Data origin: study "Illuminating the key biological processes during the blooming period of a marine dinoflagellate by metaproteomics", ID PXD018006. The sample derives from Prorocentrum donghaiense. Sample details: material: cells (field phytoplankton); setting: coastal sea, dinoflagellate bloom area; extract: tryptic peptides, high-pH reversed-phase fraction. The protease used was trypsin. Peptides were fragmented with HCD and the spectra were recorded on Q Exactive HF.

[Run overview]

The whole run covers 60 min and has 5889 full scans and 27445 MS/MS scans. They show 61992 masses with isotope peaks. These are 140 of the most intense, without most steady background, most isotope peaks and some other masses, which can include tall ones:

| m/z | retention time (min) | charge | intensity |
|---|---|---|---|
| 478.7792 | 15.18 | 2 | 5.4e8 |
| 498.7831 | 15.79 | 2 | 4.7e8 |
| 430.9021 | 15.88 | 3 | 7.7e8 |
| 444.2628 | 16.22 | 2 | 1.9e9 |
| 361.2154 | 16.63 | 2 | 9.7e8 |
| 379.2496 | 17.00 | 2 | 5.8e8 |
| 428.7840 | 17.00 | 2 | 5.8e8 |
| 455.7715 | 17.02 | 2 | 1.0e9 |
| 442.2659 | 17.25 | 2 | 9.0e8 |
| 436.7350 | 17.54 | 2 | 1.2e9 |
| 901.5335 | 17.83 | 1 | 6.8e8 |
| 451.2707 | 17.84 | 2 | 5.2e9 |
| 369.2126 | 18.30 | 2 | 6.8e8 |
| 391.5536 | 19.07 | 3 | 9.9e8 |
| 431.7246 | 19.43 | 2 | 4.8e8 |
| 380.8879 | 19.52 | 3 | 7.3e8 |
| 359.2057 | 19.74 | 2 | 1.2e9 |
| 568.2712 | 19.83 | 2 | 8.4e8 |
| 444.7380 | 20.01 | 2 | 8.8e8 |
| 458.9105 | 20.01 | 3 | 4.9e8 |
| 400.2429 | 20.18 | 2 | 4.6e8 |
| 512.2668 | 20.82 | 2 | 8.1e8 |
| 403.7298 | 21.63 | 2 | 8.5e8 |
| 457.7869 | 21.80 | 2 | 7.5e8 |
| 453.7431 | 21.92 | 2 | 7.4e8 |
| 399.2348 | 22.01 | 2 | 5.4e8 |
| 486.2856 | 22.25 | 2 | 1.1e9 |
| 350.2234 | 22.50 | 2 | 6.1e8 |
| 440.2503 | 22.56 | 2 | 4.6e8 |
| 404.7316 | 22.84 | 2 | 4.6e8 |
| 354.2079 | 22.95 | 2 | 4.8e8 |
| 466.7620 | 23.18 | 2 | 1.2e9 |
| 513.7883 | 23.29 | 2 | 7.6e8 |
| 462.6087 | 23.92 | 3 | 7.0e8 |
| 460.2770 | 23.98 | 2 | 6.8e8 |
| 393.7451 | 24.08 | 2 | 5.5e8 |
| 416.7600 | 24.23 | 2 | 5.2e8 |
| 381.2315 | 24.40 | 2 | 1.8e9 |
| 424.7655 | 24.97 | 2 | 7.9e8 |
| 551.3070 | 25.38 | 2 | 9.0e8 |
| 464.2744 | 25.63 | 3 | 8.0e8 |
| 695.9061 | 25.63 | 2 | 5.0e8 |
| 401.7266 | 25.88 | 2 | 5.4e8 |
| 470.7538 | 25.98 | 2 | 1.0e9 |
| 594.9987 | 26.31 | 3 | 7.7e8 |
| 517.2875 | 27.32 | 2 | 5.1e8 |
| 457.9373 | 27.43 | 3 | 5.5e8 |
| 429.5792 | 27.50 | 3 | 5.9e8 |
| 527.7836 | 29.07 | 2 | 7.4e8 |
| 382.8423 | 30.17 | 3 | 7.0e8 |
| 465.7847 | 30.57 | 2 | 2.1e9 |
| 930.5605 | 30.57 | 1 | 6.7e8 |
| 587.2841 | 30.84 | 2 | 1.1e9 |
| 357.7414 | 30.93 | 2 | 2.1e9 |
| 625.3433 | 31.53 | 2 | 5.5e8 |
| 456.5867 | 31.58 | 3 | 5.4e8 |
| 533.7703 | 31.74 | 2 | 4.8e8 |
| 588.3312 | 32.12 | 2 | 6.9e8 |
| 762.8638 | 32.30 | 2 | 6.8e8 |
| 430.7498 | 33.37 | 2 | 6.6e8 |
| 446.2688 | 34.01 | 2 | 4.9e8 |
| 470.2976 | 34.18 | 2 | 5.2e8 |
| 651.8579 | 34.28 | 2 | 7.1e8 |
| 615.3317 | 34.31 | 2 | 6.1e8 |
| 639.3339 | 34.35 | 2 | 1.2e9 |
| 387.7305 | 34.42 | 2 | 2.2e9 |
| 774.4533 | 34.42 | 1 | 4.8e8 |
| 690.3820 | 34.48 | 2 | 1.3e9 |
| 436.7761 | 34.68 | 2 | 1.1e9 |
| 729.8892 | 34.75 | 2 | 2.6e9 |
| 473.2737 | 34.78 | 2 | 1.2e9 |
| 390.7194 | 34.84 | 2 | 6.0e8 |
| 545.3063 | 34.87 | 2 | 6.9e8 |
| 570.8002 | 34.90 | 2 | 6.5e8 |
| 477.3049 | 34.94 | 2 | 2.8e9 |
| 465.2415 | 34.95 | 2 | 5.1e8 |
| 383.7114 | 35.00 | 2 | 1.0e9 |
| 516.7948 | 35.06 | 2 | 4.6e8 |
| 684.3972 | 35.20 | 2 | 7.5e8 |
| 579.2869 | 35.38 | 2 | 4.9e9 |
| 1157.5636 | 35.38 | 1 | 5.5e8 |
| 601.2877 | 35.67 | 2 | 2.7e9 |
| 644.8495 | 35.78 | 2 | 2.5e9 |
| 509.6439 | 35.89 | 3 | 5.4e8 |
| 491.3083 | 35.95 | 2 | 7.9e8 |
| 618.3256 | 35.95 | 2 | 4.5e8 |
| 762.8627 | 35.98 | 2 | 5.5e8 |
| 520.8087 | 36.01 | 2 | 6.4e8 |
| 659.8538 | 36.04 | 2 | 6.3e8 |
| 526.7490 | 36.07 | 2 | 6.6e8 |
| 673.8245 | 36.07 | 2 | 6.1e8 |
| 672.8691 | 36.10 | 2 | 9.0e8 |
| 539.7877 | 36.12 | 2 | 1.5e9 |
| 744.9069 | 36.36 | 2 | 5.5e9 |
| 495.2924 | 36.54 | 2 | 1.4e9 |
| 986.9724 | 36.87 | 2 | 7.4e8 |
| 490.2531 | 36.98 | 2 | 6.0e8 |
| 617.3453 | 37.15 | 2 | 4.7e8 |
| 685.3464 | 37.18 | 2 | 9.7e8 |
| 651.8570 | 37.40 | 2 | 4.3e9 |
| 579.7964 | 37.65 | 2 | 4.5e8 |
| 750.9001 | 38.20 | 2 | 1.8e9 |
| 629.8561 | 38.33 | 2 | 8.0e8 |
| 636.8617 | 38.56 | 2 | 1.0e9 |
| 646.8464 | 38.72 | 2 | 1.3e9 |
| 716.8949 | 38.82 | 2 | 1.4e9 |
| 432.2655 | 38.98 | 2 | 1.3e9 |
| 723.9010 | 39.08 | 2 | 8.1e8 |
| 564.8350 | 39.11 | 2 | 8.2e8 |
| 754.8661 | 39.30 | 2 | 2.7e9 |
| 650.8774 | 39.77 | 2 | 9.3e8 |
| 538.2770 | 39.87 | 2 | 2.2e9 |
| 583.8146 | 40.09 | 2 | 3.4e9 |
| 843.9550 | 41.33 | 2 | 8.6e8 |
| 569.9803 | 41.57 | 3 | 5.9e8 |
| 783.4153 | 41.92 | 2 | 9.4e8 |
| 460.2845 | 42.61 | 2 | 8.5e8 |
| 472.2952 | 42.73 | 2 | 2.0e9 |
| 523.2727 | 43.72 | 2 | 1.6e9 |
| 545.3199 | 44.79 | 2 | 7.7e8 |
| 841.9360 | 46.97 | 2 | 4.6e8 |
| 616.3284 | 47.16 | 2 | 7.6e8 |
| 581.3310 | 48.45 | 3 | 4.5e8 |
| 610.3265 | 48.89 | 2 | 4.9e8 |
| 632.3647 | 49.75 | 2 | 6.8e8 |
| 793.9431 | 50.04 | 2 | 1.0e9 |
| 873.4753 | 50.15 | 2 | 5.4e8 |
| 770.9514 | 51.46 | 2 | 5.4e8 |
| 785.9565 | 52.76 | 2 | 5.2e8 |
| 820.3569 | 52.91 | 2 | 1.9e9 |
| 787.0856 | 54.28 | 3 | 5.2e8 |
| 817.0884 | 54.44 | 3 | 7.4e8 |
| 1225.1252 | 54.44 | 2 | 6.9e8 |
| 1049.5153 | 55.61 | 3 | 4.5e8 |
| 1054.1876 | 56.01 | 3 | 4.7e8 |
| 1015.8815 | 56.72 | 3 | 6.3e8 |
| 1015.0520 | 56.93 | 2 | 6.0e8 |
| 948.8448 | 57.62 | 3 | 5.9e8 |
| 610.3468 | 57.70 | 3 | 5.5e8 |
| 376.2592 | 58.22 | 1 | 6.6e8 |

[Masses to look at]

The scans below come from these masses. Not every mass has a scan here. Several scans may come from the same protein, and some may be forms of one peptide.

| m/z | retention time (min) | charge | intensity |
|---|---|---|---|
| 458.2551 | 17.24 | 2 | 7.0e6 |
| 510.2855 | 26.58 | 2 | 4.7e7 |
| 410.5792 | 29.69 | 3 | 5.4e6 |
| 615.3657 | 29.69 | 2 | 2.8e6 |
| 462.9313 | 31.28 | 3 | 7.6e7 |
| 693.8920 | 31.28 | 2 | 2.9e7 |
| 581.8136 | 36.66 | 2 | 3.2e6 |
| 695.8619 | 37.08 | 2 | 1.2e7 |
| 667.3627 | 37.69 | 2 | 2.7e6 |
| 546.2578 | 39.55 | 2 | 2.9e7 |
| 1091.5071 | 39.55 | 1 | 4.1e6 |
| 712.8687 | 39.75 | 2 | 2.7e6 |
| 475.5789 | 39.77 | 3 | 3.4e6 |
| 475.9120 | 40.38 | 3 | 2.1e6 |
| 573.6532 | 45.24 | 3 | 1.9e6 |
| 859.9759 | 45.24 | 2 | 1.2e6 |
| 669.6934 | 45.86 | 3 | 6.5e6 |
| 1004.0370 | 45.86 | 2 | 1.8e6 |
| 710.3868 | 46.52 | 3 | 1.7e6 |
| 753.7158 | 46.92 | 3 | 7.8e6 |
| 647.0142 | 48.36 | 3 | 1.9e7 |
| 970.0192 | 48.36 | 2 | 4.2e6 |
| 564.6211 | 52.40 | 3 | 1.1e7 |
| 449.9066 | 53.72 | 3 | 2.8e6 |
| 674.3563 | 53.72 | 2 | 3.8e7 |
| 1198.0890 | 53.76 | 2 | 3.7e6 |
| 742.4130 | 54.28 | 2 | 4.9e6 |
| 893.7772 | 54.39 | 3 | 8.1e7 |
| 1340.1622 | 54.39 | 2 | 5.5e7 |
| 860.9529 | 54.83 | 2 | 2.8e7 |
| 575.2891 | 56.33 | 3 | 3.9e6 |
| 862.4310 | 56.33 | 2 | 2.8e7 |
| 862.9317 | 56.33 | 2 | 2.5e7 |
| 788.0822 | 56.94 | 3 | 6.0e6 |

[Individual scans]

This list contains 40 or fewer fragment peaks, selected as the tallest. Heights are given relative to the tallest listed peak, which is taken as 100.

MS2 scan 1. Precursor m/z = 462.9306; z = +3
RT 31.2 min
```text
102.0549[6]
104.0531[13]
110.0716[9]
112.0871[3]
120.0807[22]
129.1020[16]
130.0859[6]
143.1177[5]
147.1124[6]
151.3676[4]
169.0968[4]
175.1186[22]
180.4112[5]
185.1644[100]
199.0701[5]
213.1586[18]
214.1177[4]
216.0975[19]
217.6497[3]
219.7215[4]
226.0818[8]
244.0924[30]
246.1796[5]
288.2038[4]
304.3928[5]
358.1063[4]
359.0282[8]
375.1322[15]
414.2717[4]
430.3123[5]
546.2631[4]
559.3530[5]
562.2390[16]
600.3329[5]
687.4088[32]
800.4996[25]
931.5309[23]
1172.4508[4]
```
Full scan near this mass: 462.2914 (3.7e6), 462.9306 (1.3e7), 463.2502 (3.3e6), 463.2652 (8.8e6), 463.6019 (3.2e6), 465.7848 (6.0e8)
Candidate sequences:
1. LVNEMIQEK[+14.0157]LR (very likely)
Peak labels: Imm-E 102.05 | Imm-M 104.05 | Imm-R-NH3 112.09 | y1 175.12 | a2 185.16 | b2 213.16 | int VN 214.12 | int NE-CO 216.10 | int NE-H2O 226.08 | int NE 244.09 | y2 288.20 | int NEM 375.13 | y3 430.31 | y4 559.35 | y5 687.41 | y6 800.50 | y7 931.53

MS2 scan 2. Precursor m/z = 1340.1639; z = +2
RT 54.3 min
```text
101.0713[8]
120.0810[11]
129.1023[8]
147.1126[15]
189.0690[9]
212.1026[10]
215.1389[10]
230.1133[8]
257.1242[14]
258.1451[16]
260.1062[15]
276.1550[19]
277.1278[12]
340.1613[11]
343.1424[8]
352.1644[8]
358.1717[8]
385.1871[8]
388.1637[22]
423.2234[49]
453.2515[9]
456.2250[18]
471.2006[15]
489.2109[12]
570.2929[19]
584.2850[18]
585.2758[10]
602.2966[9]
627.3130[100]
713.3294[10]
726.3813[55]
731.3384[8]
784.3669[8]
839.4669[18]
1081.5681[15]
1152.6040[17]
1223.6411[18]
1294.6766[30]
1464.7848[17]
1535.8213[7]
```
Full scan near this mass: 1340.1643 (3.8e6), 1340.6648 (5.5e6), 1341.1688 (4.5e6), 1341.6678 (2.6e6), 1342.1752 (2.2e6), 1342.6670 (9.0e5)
Candidate sequences:
1. MGAQTIEANNNAGIAAANQIVGFFEK (near certain)
Peak labels: Imm-Q 101.07 | Imm-F 120.08 | y1-H2O 129.10 | y1 147.11 | b2 189.07 | int QT-H2O 212.10 | int TI 215.14 | int QT 230.11 | int GAQ 257.12 | y2-H2O 258.15 | b3 260.11 | y2 276.16 | int GFF 352.16 | int GAQT 358.17 | b4 388.16 | y3 423.22 | b5-H2O 471.20 | b5 489.21 | y4 570.29 | b6-H2O 584.29 | b6 602.30 | y5 627.31 | b7-H2O 713.33 | y6 726.38 | b7 731.34 | b8-H2O 784.37 | y7 839.47 | y9 1081.57 | y10 1152.60 | y11 1223.64 | y12 1294.68 | y14 1464.78 | y15 1535.82

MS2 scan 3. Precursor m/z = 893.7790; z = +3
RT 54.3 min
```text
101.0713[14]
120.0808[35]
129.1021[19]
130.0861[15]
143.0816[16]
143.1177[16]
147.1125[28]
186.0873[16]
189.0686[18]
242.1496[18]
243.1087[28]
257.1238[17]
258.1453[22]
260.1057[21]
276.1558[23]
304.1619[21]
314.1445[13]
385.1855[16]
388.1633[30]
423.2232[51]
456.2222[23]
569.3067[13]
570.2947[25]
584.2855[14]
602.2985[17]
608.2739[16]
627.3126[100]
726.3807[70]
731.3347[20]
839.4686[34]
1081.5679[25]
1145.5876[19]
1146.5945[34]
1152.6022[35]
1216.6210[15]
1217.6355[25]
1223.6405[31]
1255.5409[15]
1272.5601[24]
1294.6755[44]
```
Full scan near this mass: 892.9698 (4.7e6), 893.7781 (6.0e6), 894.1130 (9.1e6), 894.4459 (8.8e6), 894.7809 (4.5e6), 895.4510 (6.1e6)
Same neutral mass as scan 2, in a different charge state and at about the same time. The peaks in common include that scan's y4, y5, y6, y7, y9, y10, y11 and y12.
Candidate sequences:
1. MGAQTIEANNNAGIAAANQIVGFFEK (near certain)
Peak labels: Imm-Q 101.07 | Imm-F 120.08 | y1-H2O 129.10 | y1-NH3 130.09 | int AA 143.08 | y1 147.11 | int AN 186.09 | b2 189.07 | int QI 242.15 | int NQ 243.11 | int GAQ 257.12 | y2-H2O 258.15 | b3 260.11 | y2 276.16 | int ANQ 314.14 | int AANQ 385.19 | b4 388.16 | y3 423.22 | y4 570.29 | b6-H2O 584.29 | b6 602.30 | y5 627.31 | y6 726.38 | b7 731.33 | y7 839.47 | y9 1081.57 | y10 1152.60 | y11 1223.64 | b13-NH3 1255.54 | b13 1272.56 | y12 1294.68

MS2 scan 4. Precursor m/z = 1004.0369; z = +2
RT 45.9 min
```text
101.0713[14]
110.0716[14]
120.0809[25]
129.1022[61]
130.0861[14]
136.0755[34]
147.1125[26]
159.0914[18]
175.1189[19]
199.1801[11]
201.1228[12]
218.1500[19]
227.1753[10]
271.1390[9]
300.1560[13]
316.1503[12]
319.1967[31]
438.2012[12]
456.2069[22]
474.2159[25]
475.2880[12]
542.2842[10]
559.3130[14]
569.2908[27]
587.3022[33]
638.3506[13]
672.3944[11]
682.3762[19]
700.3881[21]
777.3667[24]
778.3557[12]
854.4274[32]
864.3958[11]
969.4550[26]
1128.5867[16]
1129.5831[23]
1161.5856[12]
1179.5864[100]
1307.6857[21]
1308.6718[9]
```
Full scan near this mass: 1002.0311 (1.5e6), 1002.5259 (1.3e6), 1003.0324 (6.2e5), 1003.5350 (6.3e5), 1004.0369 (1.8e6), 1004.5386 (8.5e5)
Candidate sequences:
1. TGLSDLLKPLN[+0.9840]SEYGVTAK (near certain)
Peak labels: y1-H2O 129.10 | y1-NH3 130.09 | Imm-Y 136.08 | y1 147.11 | int LL-CO 199.18 | y2-NH3 201.12 | y2 218.15 | int LL 227.18 | int LSD 316.15 | y3 319.20 | b5-H2O 456.21 | b5 474.22 | y5 475.29 | b6-H2O 569.29 | b6 587.30 | y6 638.35 | a7 672.39 | b7-H2O 682.38 | b7 700.39 | y8 854.43 | y9 969.46 | y11-H2O 1161.59 | y11 1179.59 | y12 1307.69

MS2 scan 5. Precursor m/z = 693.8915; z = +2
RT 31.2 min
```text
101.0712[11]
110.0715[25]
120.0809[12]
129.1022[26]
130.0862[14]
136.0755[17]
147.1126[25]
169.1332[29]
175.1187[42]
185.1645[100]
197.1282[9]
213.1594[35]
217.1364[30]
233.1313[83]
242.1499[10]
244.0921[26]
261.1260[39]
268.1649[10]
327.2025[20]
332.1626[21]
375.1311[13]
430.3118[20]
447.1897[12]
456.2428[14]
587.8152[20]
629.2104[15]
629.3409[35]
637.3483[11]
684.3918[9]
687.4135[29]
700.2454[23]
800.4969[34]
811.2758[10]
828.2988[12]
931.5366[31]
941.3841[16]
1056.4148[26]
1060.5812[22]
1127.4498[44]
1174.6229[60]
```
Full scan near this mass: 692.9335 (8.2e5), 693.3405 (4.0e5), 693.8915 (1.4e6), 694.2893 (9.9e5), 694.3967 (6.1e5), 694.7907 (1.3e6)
Same neutral mass as scan 1, in a different charge state and at about the same time. Shared peaks include scan 1's b2, y1, y3, y5, y6 and y7.
Candidate sequences:
1. LVNEMIQEK[+14.0157]LR (likely)
2. LVNEMIQE[+14.0157]KLR (long shot)
The doubt is over which residue is modified.
Peak labels, assuming the first: Imm-Q 101.07 | y1 175.12 | a2 185.16 | b2 213.16 | int IQ 242.15 | int NE 244.09 | b3 327.20 | int NEM 375.13 | y3 430.31 | b4 456.24 | y9^2 587.82 | y10^2 637.35 | y5 687.41 | y6 800.50 | y7 931.54 | y8 1060.58 | y9 1174.62

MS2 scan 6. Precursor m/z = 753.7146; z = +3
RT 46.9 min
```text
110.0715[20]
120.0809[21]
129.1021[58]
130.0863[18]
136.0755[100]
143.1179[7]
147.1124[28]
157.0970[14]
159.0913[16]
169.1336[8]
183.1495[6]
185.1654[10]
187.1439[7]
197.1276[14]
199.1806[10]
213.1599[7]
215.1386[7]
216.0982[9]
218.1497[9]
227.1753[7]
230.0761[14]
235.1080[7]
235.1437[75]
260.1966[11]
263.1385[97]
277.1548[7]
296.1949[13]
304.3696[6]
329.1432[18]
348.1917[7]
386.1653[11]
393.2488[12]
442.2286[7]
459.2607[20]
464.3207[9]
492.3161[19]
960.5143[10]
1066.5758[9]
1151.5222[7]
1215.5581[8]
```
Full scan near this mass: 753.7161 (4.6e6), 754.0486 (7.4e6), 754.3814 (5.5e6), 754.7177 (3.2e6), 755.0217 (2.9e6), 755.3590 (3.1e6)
Candidate sequences:
1. YVLTNDDWGKYSVDVATALK with an M+1 precursor (toss-up)
2. YVLTN[+0.9840]DDWGKYSVDVATALK (long shot)
Deamidation and a 13C precursor both add about 1 Da.
Peak labels, assuming the first: y1-H2O 129.10 | y1-NH3 130.09 | Imm-Y 136.08 | y1 147.11 | Imm-W 159.09 | int VL-CO 185.17 | int LT-CO 187.14 | int LT-H2O 197.13 | int VL 213.16 | int LT 215.14 | int TN 216.10 | int ND 230.08 | a2 235.14 | y2 260.20 | b2 263.14 | b4-H2O 459.26 | y10 1066.58

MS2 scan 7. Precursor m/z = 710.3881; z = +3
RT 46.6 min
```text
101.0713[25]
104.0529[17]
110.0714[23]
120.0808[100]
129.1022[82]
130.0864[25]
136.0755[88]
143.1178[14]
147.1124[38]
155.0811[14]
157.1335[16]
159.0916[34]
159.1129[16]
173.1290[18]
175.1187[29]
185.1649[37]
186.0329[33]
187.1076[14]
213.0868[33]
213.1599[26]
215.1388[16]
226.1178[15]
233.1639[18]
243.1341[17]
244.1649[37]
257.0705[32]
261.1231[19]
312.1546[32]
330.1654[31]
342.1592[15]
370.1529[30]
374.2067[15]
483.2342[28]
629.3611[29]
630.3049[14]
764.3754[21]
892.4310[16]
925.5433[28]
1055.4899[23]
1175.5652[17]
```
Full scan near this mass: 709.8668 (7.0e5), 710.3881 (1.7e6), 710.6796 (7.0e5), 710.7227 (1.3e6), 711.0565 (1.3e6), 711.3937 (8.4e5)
Candidate sequences: no confident match

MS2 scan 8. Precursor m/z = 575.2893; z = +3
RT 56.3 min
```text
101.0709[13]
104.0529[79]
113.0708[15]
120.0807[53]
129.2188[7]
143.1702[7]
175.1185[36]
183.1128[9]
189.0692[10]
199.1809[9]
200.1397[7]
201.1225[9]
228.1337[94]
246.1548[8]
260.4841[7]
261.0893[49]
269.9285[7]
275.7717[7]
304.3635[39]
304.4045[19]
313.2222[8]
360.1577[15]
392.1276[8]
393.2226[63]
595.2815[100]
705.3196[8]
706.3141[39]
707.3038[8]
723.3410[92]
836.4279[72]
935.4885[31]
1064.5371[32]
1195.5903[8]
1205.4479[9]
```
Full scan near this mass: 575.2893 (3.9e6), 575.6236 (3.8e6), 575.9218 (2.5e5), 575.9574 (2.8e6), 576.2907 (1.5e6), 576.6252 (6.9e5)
Candidate sequences:
1. GGIIGMMEVIQSDFAR (near certain)
Peak labels: Imm-Q 101.07 | Imm-M 104.05 | Imm-F 120.08 | y1 175.12 | int GM 189.07 | a3 200.14 | b3 228.13 | y2 246.15 | int ME 261.09 | int MEV 360.16 | int MME 392.13 | y3 393.22 | y5 595.28 | y6-H2O 705.32 | y6-NH3 706.31 | y6 723.34 | y7 836.43 | y8 935.49 | y9 1064.54 | y10 1195.59

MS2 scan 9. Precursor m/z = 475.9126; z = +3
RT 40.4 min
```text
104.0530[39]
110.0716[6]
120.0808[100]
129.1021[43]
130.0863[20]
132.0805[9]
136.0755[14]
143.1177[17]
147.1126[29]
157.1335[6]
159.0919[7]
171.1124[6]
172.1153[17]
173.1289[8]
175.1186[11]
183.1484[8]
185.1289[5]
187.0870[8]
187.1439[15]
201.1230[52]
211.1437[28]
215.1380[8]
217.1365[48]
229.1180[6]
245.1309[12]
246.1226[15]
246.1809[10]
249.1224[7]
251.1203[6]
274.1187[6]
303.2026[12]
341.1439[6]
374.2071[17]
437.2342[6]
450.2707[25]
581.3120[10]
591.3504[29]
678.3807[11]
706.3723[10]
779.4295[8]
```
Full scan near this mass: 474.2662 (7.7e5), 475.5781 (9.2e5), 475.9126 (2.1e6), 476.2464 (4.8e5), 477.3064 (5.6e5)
Candidate sequences:
1. DIKPENFMFGVK with an M+1 precursor (near certain)
Peak labels: Imm-M 104.05 | Imm-F 120.08 | y1-H2O 129.10 | y1-NH3 130.09 | y1 147.11 | a2 201.12 | b2 229.12 | y2 246.18 | y3 303.20 | int PEN 341.14 | b4-NH3 437.23 | y4 450.27 | y5 581.31

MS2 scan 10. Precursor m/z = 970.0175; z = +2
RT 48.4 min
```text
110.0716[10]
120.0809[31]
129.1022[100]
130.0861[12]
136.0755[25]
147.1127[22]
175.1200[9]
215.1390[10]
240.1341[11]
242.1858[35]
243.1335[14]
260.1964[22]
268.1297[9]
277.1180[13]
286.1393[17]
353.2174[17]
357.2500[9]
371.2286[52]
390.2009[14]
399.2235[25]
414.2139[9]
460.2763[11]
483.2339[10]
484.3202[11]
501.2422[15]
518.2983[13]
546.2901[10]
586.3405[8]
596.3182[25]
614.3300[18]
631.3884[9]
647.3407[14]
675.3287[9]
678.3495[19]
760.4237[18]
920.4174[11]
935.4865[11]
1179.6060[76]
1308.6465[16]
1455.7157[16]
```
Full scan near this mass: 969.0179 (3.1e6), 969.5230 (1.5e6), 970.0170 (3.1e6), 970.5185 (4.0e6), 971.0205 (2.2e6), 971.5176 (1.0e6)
Candidate sequences:
1. LKELFEPFGTVSMAEIK (near certain)
Peak labels: Imm-F 120.08 | y1-H2O 129.10 | y1-NH3 130.09 | y1 147.11 | int EL-CO 215.14 | b2 242.19 | int EL 243.13 | y2 260.20 | int FE 277.12 | b3-H2O 353.22 | b3 371.23 | int ELF 390.20 | y4 460.28 | int KELF 518.30 | y6 678.35 | b6 760.42 | y9 935.49 | y11 1179.61 | y12 1308.65 | y13 1455.72

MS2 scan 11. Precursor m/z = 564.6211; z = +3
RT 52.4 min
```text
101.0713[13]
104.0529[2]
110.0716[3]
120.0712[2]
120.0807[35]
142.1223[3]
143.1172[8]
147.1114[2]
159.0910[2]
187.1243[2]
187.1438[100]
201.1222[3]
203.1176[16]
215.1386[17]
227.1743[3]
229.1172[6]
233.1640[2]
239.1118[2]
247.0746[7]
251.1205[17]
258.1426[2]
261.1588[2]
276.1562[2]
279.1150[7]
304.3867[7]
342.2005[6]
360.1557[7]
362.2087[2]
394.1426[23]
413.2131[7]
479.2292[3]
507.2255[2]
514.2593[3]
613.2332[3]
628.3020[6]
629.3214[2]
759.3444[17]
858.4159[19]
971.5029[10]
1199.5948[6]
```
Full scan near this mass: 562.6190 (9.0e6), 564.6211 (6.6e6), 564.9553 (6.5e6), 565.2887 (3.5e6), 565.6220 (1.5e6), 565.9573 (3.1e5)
Candidate sequences:
1. TLFMDLLVMNTHEK (near certain)
Peak labels: Imm-M 104.05 | Imm-H 110.07 | Imm-F 120.08 | y1 147.11 | a2 187.14 | int DL-CO 201.12 | b2 215.14 | int LL 227.17 | int DL 229.12 | int LF-CO 233.16 | int TH 239.11 | int MD 247.07 | int FM-CO 251.12 | y2-H2O 258.14 | int LF 261.16 | y2 276.16 | int FM 279.12 | int DLL 342.20 | int MDL 360.16 | b3 362.21 | int FMD 394.14 | y3 413.21 | int LFMD 507.23 | y4 514.26 | y5 628.30 | y6 759.34 | y7 858.42 | y8 971.50 | y10 1199.59

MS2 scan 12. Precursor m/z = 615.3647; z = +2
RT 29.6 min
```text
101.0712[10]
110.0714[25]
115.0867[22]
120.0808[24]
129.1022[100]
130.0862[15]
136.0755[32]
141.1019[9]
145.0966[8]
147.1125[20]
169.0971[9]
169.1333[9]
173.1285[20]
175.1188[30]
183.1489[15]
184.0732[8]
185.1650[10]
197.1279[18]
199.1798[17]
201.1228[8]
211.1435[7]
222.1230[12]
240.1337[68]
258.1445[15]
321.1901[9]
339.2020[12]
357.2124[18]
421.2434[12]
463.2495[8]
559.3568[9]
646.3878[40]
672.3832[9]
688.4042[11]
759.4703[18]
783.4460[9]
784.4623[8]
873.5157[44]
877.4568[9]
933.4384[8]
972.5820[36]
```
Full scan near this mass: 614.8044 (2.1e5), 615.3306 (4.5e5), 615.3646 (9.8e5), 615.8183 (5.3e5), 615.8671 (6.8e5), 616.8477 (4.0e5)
Candidate sequences:
1. EKVNLSAVTLR (near certain)
Peak labels: int LS-CO 173.13 | y1 175.12 | int LS 201.12 | b2-H2O 240.13 | b2 258.14 | b3-H2O 339.20 | b3 357.21 | b8^2 421.24 | b9-NH3^2 463.25 | y5 559.36 | y6 646.39 | y7 759.47 | y8 873.52 | y9 972.58

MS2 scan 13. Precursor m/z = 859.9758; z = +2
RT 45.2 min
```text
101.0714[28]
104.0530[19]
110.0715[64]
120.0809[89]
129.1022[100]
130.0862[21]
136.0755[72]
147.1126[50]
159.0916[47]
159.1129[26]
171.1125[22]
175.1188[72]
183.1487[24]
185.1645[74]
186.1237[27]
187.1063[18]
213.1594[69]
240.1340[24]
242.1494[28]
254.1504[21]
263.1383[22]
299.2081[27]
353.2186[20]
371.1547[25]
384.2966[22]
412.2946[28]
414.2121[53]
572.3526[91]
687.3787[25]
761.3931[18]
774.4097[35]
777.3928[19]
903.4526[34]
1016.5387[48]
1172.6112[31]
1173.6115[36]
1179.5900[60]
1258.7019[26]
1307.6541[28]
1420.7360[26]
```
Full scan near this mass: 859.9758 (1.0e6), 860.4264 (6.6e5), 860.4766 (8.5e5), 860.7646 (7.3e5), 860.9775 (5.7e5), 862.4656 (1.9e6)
Candidate sequences:
1. KGILQYLESN[+0.9840]GVQIR (near certain)
Peak labels: Imm-Q 101.07 | Imm-Y 136.08 | y1 175.12 | b2 186.12 | b3 299.21 | a4 384.30 | b4 412.29 | y5 572.35 | y6 687.38 | y7 774.41 | y8 903.45 | y9 1016.54 | y10 1179.59 | y11 1307.65 | y12 1420.74

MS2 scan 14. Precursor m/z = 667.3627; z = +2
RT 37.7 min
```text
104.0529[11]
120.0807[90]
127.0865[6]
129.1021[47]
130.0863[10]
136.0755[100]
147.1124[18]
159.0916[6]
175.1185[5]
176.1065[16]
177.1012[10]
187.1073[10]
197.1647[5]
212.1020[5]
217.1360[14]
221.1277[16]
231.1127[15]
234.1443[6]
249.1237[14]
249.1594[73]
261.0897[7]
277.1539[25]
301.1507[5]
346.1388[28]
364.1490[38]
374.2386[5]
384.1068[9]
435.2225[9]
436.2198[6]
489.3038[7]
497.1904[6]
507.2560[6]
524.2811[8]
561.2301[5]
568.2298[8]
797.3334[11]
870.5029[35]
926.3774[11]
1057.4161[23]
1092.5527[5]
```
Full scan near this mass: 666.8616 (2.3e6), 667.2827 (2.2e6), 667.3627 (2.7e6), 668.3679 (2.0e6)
Candidate sequences:
1. YADIPNGLAAISK with an M+1 precursor (likely)
Peak labels: y1-H2O 129.10 | y1-NH3 130.09 | Imm-Y 136.08 | y1 147.11 | y2 234.14 | y5 489.30 | int PNGLAA 524.28 | y9 870.50

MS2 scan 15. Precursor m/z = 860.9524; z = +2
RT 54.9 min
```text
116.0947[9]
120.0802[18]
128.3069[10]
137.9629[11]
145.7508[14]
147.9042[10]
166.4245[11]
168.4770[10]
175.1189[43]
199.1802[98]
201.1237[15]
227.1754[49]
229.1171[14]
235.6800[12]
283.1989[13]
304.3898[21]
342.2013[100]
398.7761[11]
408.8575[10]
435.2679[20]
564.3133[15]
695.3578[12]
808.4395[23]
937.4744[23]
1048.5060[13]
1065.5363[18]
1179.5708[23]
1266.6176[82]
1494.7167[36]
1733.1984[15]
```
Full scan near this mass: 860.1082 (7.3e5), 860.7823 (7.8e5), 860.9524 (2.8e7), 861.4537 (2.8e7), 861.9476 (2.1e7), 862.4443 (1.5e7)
Candidate sequences:
1. LLDLSNQELMELFR (near certain)
Peak labels: Imm-F 120.08 | y1 175.12 | a2 199.18 | int LS 201.12 | b2 227.18 | int LD 229.12 | b3 342.20 | y3 435.27 | y4 564.31 | y5 695.36 | y6 808.44 | y7 937.47 | y8-NH3 1048.51 | y8 1065.54 | y9 1179.57 | y10 1266.62 | y12 1494.72

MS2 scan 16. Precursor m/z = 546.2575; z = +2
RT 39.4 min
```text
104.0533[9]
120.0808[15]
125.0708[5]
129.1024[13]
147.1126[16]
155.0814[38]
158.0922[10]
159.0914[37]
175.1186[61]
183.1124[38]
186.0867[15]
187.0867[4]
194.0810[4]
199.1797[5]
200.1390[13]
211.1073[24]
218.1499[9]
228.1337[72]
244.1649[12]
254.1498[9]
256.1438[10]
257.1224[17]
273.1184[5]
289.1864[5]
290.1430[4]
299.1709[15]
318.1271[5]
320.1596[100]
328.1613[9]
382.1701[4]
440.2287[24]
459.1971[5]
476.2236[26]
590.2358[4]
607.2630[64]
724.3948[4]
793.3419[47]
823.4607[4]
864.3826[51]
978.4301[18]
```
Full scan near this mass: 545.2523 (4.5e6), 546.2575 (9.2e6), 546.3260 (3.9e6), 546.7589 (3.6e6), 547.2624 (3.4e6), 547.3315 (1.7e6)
Candidate sequences:
1. LNAWMWDR (near certain)
Peak labels: Imm-M 104.05 | y1-NH3 158.09 | Imm-W 159.09 | y1 175.12 | int NA 186.09 | a2 200.14 | b2-NH3 211.11 | b2 228.13 | y2-NH3 273.12 | y2 290.14 | b3 299.17 | int WM 318.13 | y3-NH3 459.20 | y3 476.22 | y4-NH3 590.24 | y4 607.26 | y5 793.34 | y6 864.38 | y7 978.43

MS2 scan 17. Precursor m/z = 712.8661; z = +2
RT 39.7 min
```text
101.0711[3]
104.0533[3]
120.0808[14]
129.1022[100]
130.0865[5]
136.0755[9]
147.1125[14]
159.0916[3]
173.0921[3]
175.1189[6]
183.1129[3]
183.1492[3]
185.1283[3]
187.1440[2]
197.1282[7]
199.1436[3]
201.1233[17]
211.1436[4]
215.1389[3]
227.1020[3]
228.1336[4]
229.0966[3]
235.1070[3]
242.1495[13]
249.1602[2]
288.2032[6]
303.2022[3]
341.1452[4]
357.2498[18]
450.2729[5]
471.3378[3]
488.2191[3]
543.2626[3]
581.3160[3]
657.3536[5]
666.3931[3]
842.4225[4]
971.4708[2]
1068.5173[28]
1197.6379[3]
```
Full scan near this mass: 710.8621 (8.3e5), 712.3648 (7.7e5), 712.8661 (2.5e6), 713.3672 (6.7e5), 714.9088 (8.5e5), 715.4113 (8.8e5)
Candidate sequences:
1. DIKPENFMFGVK (near certain)
Peak labels: Imm-M 104.05 | Imm-F 120.08 | y1-H2O 129.10 | y1-NH3 130.09 | y1 147.11 | a2 201.12 | y3 303.20 | int PEN 341.15 | y4 450.27 | y5 581.32 | y7 842.42 | y8 971.47 | y9 1068.52

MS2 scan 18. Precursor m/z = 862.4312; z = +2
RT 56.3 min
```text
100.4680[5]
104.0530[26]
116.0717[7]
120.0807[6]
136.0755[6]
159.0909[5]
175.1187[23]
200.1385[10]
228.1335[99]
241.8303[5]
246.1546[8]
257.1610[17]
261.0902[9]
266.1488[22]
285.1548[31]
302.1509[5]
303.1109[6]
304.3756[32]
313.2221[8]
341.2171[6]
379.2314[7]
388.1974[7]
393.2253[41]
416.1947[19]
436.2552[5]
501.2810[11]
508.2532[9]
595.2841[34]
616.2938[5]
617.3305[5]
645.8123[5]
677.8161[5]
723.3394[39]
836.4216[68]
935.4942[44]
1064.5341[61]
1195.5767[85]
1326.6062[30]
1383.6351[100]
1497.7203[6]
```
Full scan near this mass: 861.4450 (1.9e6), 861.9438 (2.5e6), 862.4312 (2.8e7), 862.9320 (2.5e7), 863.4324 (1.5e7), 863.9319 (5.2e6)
The same neutral mass as scan 8, in a different charge state and at about the same time. Shared peaks include scan 8's y2, y3, y5, y6, y7, y8, y9 and y10.
Candidate sequences:
1. GGIIGMMEVIQSDFAR (near certain)
Peak labels: Imm-M 104.05 | Imm-F 120.08 | y1 175.12 | a3 200.14 | b3 228.13 | y2 246.15 | int ME 261.09 | int IGM 302.15 | a4 313.22 | b4 341.22 | y3 393.23 | y4 508.25 | y5 595.28 | y6 723.34 | y7 836.42 | y8 935.49 | y9 1064.53 | y10 1195.58 | y11 1326.61 | y12 1383.64

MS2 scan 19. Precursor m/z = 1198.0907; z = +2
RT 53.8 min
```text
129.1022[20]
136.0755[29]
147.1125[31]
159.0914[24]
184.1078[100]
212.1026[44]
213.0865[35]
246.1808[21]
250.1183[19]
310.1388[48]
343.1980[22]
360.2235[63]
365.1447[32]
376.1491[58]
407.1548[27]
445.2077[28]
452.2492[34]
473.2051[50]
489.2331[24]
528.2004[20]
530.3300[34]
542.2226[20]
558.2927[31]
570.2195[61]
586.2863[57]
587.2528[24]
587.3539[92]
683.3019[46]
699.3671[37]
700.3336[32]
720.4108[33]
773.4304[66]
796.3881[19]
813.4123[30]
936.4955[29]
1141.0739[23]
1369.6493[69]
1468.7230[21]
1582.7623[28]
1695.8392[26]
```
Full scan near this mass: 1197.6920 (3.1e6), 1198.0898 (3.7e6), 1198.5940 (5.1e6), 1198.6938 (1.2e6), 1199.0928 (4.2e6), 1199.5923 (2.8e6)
Candidate sequences:
1. NPPDYILNVGDNFYWGGINVK (near certain)
Peak labels: y1-H2O 129.10 | Imm-Y 136.08 | y1 147.11 | Imm-W 159.09 | a2 184.11 | b2 212.10 | int PD 213.09 | y2 246.18 | int PPD 310.14 | y3-NH3 343.20 | y3 360.22 | int PDY 376.15 | b4-NH3 407.15 | int PPDY 473.21 | int PDYI 489.23 | y5 530.33 | b5-NH3 570.22 | int PPDYI 586.29 | y6 587.35 | b6-NH3 683.30 | int PPDYIL 699.37 | b6 700.33 | y7 773.43 | b7-NH3 796.39 | b7 813.41 | y8 936.50 | y20^2 1141.07 | y12 1369.65 | y13 1468.72 | y14 1582.76 | y15 1695.84

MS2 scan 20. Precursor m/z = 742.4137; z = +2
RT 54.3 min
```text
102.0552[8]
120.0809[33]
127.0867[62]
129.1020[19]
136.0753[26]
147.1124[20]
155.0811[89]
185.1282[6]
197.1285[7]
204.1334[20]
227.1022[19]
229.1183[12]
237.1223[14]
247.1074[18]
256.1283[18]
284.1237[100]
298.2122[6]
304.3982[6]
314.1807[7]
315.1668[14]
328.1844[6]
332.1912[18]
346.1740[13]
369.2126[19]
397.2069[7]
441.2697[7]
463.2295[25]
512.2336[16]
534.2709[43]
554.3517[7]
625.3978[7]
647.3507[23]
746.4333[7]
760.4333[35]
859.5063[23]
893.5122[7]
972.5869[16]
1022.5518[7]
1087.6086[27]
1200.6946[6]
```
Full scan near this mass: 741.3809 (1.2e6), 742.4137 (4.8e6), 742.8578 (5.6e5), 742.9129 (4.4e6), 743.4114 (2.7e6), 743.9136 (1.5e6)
Candidate sequences:
1. GPEIDLVLLAMQGK (near certain)
Peak labels: Imm-E 102.06 | a2 127.09 | y1-H2O 129.10 | y1 147.11 | b2 155.08 | int LA 185.13 | y2 204.13 | int PE 227.10 | int ID 229.12 | a3 256.13 | b3 284.12 | int LLA 298.21 | y3-H2O 314.18 | y3-NH3 315.17 | int DLV 328.18 | y3 332.19 | a4 369.21 | b4 397.21 | int IDLV 441.27 | y4 463.23 | b5 512.23 | y5 534.27 | y6 647.35 | y7 760.43 | y8 859.51 | y9 972.59 | y10 1087.61 | y11 1200.69

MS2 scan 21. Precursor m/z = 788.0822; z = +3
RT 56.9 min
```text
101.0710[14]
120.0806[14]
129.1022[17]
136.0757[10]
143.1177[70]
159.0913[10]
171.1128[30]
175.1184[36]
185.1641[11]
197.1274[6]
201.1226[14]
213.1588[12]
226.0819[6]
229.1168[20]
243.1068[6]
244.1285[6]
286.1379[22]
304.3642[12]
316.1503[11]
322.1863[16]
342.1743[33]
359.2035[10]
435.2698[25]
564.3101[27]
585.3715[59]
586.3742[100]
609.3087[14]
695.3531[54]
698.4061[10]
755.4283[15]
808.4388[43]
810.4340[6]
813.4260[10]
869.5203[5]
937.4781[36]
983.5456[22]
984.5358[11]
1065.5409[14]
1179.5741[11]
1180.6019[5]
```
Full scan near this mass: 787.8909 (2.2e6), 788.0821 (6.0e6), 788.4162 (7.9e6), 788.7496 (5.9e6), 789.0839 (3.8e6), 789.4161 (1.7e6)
Relative to scan 15, this peptide measures about 641.33 Da heavier. Shared peaks include scan 15's y1, y3, y4, y5, y6, y7, y8 and y9. Moved by the same mass: that scan's b3 to 983.55 (b9 here).
Candidate sequences:
1. GIDLDKLLDLSNQELMELFR (near certain)
Peak labels: Imm-Q 101.07 | Imm-F 120.08 | a2 143.12 | b2 171.11 | y1 175.12 | int LS 201.12 | int ID 229.12 | int NQ 243.11 | int DK 244.13 | b3 286.14 | int DLS 316.15 | y2 322.19 | y3 435.27 | y4 564.31 | y5 695.35 | b7 755.43 | y6 808.44 | y7 937.48 | b9 983.55 | y8 1065.54 | y9 1179.57

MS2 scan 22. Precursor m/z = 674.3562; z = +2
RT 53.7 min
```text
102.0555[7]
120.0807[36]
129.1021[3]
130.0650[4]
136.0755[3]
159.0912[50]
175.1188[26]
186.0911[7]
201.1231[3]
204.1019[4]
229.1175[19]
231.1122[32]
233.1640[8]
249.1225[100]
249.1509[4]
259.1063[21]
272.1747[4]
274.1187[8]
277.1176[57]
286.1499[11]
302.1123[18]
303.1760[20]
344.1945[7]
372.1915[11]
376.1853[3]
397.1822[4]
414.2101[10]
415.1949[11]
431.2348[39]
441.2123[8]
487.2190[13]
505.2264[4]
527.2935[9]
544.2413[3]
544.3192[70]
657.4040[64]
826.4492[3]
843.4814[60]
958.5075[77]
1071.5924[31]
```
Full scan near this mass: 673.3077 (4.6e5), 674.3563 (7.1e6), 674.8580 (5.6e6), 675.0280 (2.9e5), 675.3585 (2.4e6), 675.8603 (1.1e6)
Candidate sequences:
1. EFIDWLLQQR (near certain)
Peak labels: a1 102.06 | Imm-F 120.08 | Imm-W 159.09 | y1 175.12 | int ID-CO 201.12 | int ID 229.12 | a2 249.12 | b2-H2O 259.11 | int DW-CO 274.12 | b2 277.12 | y2-NH3 286.15 | int DW 302.11 | y2 303.18 | b3-H2O 372.19 | int FID 376.19 | y3-NH3 414.21 | int IDW 415.19 | y3 431.23 | b4-H2O 487.22 | b4 505.23 | y4-NH3 527.29 | y4 544.32 | y5 657.40 | y6-NH3 826.45 | y6 843.48 | y7 958.51 | y8 1071.59

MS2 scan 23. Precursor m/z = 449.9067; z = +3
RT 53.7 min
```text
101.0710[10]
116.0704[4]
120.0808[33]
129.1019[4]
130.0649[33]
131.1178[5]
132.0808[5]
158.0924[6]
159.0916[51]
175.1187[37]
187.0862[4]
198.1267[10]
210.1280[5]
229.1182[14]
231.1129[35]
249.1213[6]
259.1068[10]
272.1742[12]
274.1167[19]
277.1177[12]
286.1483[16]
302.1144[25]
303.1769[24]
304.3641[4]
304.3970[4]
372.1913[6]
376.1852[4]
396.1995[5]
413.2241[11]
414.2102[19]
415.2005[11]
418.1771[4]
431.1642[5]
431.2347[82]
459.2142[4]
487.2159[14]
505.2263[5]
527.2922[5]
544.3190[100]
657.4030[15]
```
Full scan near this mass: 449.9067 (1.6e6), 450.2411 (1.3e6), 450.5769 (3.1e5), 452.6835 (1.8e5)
Same neutral mass as scan 22, in a different charge state and at about the same time. The peaks in common include that scan's b2, b4, y1, y2, y3, y4 and y5.
Candidate sequences:
1. EFIDWLLQQR (near certain)
Peak labels: Imm-Q 101.07 | Imm-F 120.08 | y1-NH3 158.09 | Imm-W 159.09 | y1 175.12 | int ID 229.12 | a2 249.12 | b2-H2O 259.11 | int DW-CO 274.12 | b2 277.12 | y2-NH3 286.15 | int DW 302.11 | y2 303.18 | b3-H2O 372.19 | int FID 376.19 | y3-H2O 413.22 | y3-NH3 414.21 | y3 431.23 | b4-H2O 487.22 | b4 505.23 | y4-NH3 527.29 | y4 544.32 | y5 657.40

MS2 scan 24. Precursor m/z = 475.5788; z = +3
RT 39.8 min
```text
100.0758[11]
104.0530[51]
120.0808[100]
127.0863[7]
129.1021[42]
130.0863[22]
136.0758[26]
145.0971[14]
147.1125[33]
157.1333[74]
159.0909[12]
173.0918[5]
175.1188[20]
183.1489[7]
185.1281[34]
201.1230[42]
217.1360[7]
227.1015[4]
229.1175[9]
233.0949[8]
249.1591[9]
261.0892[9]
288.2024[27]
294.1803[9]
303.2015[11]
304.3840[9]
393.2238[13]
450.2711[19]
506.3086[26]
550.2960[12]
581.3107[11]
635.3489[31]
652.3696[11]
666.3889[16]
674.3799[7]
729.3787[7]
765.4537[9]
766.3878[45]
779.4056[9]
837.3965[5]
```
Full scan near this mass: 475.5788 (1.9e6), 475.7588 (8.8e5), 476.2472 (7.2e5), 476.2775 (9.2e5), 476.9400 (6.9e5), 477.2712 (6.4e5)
The same neutral mass as scan 17, at another charge and at about the same time. Recurring here: scan 17's y1, y3, y4 and y5.
Candidate sequences:
1. DIKPENFMFGVK (very likely)
Peak labels: Imm-M 104.05 | Imm-F 120.08 | y1-H2O 129.10 | y1-NH3 130.09 | y1 147.11 | a2 201.12 | b2 229.12 | y3 303.20 | y4 450.27 | y5 581.31

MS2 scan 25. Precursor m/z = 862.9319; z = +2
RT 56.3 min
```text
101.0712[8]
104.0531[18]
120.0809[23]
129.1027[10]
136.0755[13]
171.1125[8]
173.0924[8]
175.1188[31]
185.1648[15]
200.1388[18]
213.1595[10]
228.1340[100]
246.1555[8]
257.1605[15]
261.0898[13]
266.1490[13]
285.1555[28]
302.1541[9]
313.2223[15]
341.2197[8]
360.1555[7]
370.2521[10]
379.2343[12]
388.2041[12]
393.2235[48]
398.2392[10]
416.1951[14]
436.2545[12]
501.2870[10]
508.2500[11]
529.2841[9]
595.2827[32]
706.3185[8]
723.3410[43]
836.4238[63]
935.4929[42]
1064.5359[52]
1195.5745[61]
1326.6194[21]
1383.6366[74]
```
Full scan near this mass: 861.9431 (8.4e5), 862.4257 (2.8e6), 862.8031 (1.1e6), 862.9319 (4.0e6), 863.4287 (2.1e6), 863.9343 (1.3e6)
Candidate sequences:
1. GGIIGMMEVIQSDFAR with an M+1 precursor (near certain)
Peak labels: Imm-Q 101.07 | Imm-M 104.05 | Imm-F 120.08 | int GI 171.11 | y1 175.12 | int VI-CO 185.16 | a3 200.14 | int VI 213.16 | b3 228.13 | y2 246.16 | int ME 261.09 | int IGM 302.15 | a4 313.22 | b4 341.22 | int MEV 360.16 | y3 393.22 | b5 398.24 | a6 501.29 | y4 508.25 | b6 529.28 | y5 595.28 | y6-NH3 706.32 | y6 723.34 | y7 836.42 | y8 935.49 | y9 1064.54 | y10 1195.57 | y11 1326.62 | y12 1383.64

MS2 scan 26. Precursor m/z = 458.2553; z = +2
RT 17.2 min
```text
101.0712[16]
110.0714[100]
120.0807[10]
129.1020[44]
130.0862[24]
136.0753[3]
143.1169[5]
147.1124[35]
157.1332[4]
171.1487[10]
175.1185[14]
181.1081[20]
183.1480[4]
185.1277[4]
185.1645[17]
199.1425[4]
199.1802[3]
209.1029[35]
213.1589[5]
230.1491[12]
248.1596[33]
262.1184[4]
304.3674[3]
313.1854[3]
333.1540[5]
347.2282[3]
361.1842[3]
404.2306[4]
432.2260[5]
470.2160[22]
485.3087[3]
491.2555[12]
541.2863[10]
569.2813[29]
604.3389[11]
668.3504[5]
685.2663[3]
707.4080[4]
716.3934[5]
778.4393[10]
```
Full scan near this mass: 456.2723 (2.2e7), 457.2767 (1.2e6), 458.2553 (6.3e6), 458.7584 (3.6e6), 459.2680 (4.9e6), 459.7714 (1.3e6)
Candidate sequences:
1. HAFNVVTK (near certain)
Peak labels: Imm-H 110.07 | Imm-F 120.08 | y1-H2O 129.10 | y1-NH3 130.09 | y1 147.11 | int VV-CO 171.15 | a2 181.11 | int VV 199.14 | b2 209.10 | y2-H2O 230.15 | y2 248.16 | int FN 262.12 | int NVV 313.19 | int AFN 333.15 | y3 347.23 | int FNV 361.18 | int AFNV 432.23 | b4 470.22 | a5 541.29 | b5 569.28 | b6 668.35 | y6 707.41 | y7 778.44

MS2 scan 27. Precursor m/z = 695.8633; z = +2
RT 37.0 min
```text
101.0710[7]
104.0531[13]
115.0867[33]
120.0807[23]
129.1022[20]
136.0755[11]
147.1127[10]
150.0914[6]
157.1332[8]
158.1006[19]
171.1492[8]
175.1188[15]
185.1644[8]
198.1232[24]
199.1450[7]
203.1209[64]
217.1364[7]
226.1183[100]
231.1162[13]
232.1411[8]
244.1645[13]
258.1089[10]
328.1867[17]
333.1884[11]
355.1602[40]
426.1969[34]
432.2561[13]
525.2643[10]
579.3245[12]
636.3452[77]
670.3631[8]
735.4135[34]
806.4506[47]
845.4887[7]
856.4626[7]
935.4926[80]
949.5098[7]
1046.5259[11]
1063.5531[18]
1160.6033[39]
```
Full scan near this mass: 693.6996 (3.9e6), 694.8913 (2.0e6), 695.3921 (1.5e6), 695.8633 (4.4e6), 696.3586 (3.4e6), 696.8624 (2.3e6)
Candidate sequences:
1. MVPQEAVGFVTGR (near certain)
Peak labels: Imm-Q 101.07 | Imm-M 104.05 | Imm-F 120.08 | y1 175.12 | int PQ-CO 198.12 | a2 203.12 | int PQ 226.12 | b2 231.12 | y2 232.14 | int QE 258.11 | y3 333.19 | int PQE 355.16 | int PQEA 426.20 | y4 432.26 | int PQEAV 525.26 | y5 579.32 | y6 636.35 | y7 735.41 | y8 806.45 | y9 935.49 | y10-NH3 1046.53 | y10 1063.55 | y11 1160.60

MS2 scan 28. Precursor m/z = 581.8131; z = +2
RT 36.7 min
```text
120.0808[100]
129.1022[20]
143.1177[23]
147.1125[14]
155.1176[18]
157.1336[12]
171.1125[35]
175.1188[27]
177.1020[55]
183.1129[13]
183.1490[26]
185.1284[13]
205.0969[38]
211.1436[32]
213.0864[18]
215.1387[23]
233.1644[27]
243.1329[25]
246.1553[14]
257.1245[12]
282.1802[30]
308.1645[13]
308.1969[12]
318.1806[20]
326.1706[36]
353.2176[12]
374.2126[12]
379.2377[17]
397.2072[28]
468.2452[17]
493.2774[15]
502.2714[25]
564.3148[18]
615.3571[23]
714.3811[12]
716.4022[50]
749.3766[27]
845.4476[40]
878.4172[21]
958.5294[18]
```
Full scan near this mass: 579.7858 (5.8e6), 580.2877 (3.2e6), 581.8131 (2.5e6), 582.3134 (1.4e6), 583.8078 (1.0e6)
Candidate sequences:
1. GFLETLQQAR (near certain)
Peak labels: Imm-F 120.08 | y1 175.12 | a2 177.10 | b2 205.10 | int TL 215.14 | int LE 243.13 | y2 246.16 | int QQ 257.12 | b3 318.18 | y3 374.21 | y4 502.27 | y5 615.36 | y6 716.40 | y7 845.45 | y8 958.53

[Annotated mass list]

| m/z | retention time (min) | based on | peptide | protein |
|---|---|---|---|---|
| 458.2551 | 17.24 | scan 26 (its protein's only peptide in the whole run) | HAFNVVTK | Suppressor of forked domain-containing protein (A0ABN9T5J0) (rests on one peptide) |
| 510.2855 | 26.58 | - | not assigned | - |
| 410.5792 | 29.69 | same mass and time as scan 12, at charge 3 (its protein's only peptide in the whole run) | EKVNLSAVTLR | PITH domain-containing protein (A0ABN9WX23) (rests on one peptide) |
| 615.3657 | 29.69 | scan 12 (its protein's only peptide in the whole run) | EKVNLSAVTLR | PITH domain-containing protein (A0ABN9WX23) (rests on one peptide) |
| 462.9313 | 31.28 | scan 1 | LVNEMIQEK[+14.0157]LR | K Homology domain-containing protein (A0ABN9W5Z4) |
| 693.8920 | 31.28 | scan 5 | LVNEMIQEK[+14.0157]LR (site uncertain) | K Homology domain-containing protein (A0ABN9W5Z4) |
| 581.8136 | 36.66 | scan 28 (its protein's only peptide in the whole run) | GFLETLQQAR | Uncharacterized protein (A0ABN9TCI8) (rests on one peptide) |
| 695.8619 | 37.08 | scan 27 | MVPQEAVGFVTGR | a variant or close relative of K Homology domain-containing protein (A0ABN9W5Z4) |
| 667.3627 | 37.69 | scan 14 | YADIPNGLAAISK with an M+1 precursor (uncertain) | Uncharacterized protein (A0ABN9QZ43), if the peptide is right |
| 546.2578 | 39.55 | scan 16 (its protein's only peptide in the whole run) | LNAWMWDR | Uncharacterized protein (A0ABN9VWL9) (rests on one peptide) |
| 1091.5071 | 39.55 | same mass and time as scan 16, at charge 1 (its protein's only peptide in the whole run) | LNAWMWDR | Uncharacterized protein (A0ABN9VWL9) (rests on one peptide) |
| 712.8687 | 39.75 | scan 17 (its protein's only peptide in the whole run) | DIKPENFMFGVK | Casein kinase I (A0ABN9XBQ5) (rests on one peptide) |
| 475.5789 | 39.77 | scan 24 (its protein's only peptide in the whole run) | DIKPENFMFGVK | Casein kinase I (A0ABN9XBQ5) (rests on one peptide) |
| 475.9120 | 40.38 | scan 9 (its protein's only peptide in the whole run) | DIKPENFMFGVK with an M+1 precursor | Casein kinase I (A0ABN9XBQ5) (rests on one peptide) |
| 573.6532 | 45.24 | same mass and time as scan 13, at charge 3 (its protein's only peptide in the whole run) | KGILQYLESN[+0.9840]GVQIR | Uncharacterized protein (A0ABN9PL41) (rests on one peptide) |
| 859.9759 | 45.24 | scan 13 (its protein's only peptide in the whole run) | KGILQYLESN[+0.9840]GVQIR | Uncharacterized protein (A0ABN9PL41) (rests on one peptide) |
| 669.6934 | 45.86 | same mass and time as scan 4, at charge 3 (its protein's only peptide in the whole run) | TGLSDLLKPLN[+0.9840]SEYGVTAK | Photosystem I reaction center subunit IX (A0ABN9X4G8) (rests on one peptide) |
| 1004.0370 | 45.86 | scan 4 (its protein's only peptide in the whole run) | TGLSDLLKPLN[+0.9840]SEYGVTAK | Photosystem I reaction center subunit IX (A0ABN9X4G8) (rests on one peptide) |
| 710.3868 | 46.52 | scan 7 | not assigned | - |
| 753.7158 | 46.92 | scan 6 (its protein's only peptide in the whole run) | YVLTNDDWGKYSVDVATALK with an M+1 precursor (uncertain) | Thiamine pyrimidine synthase (A0ABN9QEF1), if the peptide is right (rests on one peptide) |
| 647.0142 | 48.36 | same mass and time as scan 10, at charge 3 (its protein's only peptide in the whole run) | LKELFEPFGTVSMAEIK | RRM domain-containing protein (A0ABN9PKU2) (rests on one peptide) |
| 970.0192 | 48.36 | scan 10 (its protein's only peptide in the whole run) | LKELFEPFGTVSMAEIK | RRM domain-containing protein (A0ABN9PKU2) (rests on one peptide) |
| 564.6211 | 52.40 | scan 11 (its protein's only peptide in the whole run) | TLFMDLLVMNTHEK | Uncharacterized protein (A0ABN9XDW4) (rests on one peptide) |
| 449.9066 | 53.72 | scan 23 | EFIDWLLQQR | K Homology domain-containing protein (A0ABN9W5Z4) |
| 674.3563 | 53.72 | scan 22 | EFIDWLLQQR | K Homology domain-containing protein (A0ABN9W5Z4) |
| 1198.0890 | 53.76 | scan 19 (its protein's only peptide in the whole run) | NPPDYILNVGDNFYWGGINVK | Calcineurin-like phosphoesterase domain-containing protein (A0ABN9RHS4) (rests on one peptide) |
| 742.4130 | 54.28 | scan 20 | GPEIDLVLLAMQGK | Uncharacterized protein (A0ABN9XSH0) |
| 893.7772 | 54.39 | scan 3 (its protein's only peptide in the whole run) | MGAQTIEANNNAGIAAANQIVGFFEK | Phosphoglycerate dehydrogenase (A0ABN9UAK7) (rests on one peptide) |
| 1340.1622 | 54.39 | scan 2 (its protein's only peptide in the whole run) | MGAQTIEANNNAGIAAANQIVGFFEK | Phosphoglycerate dehydrogenase (A0ABN9UAK7) (rests on one peptide) |
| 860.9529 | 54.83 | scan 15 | LLDLSNQELMELFR | 40S ribosomal protein S15 (A0ABN9T1U1) |
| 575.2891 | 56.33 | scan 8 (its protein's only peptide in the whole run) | GGIIGMMEVIQSDFAR | Methyltransferase domain-containing protein (A0ABN9T3K1) (rests on one peptide) |
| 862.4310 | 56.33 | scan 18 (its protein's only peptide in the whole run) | GGIIGMMEVIQSDFAR | Methyltransferase domain-containing protein (A0ABN9T3K1) (rests on one peptide) |
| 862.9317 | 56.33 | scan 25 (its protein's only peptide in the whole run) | GGIIGMMEVIQSDFAR with an M+1 precursor | Methyltransferase domain-containing protein (A0ABN9T3K1) (rests on one peptide) |
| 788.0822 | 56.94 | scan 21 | GIDLDKLLDLSNQELMELFR | 40S ribosomal protein S15 (A0ABN9T1U1) |

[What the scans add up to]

- Scans 1, 5, 22, 23 and 27: 3 peptides of K Homology domain-containing protein (PCOR1329_LOCUS64364, A0ABN9W5Z4, Prorocentrum cordatum) or of its close relatives.
- Scans 15 and 21: 2 peptides of 40S ribosomal protein S15 (PCOR1329_LOCUS34624, A0ABN9T1U1, Prorocentrum cordatum). These scans cover residues 19-38 of its 143 residues.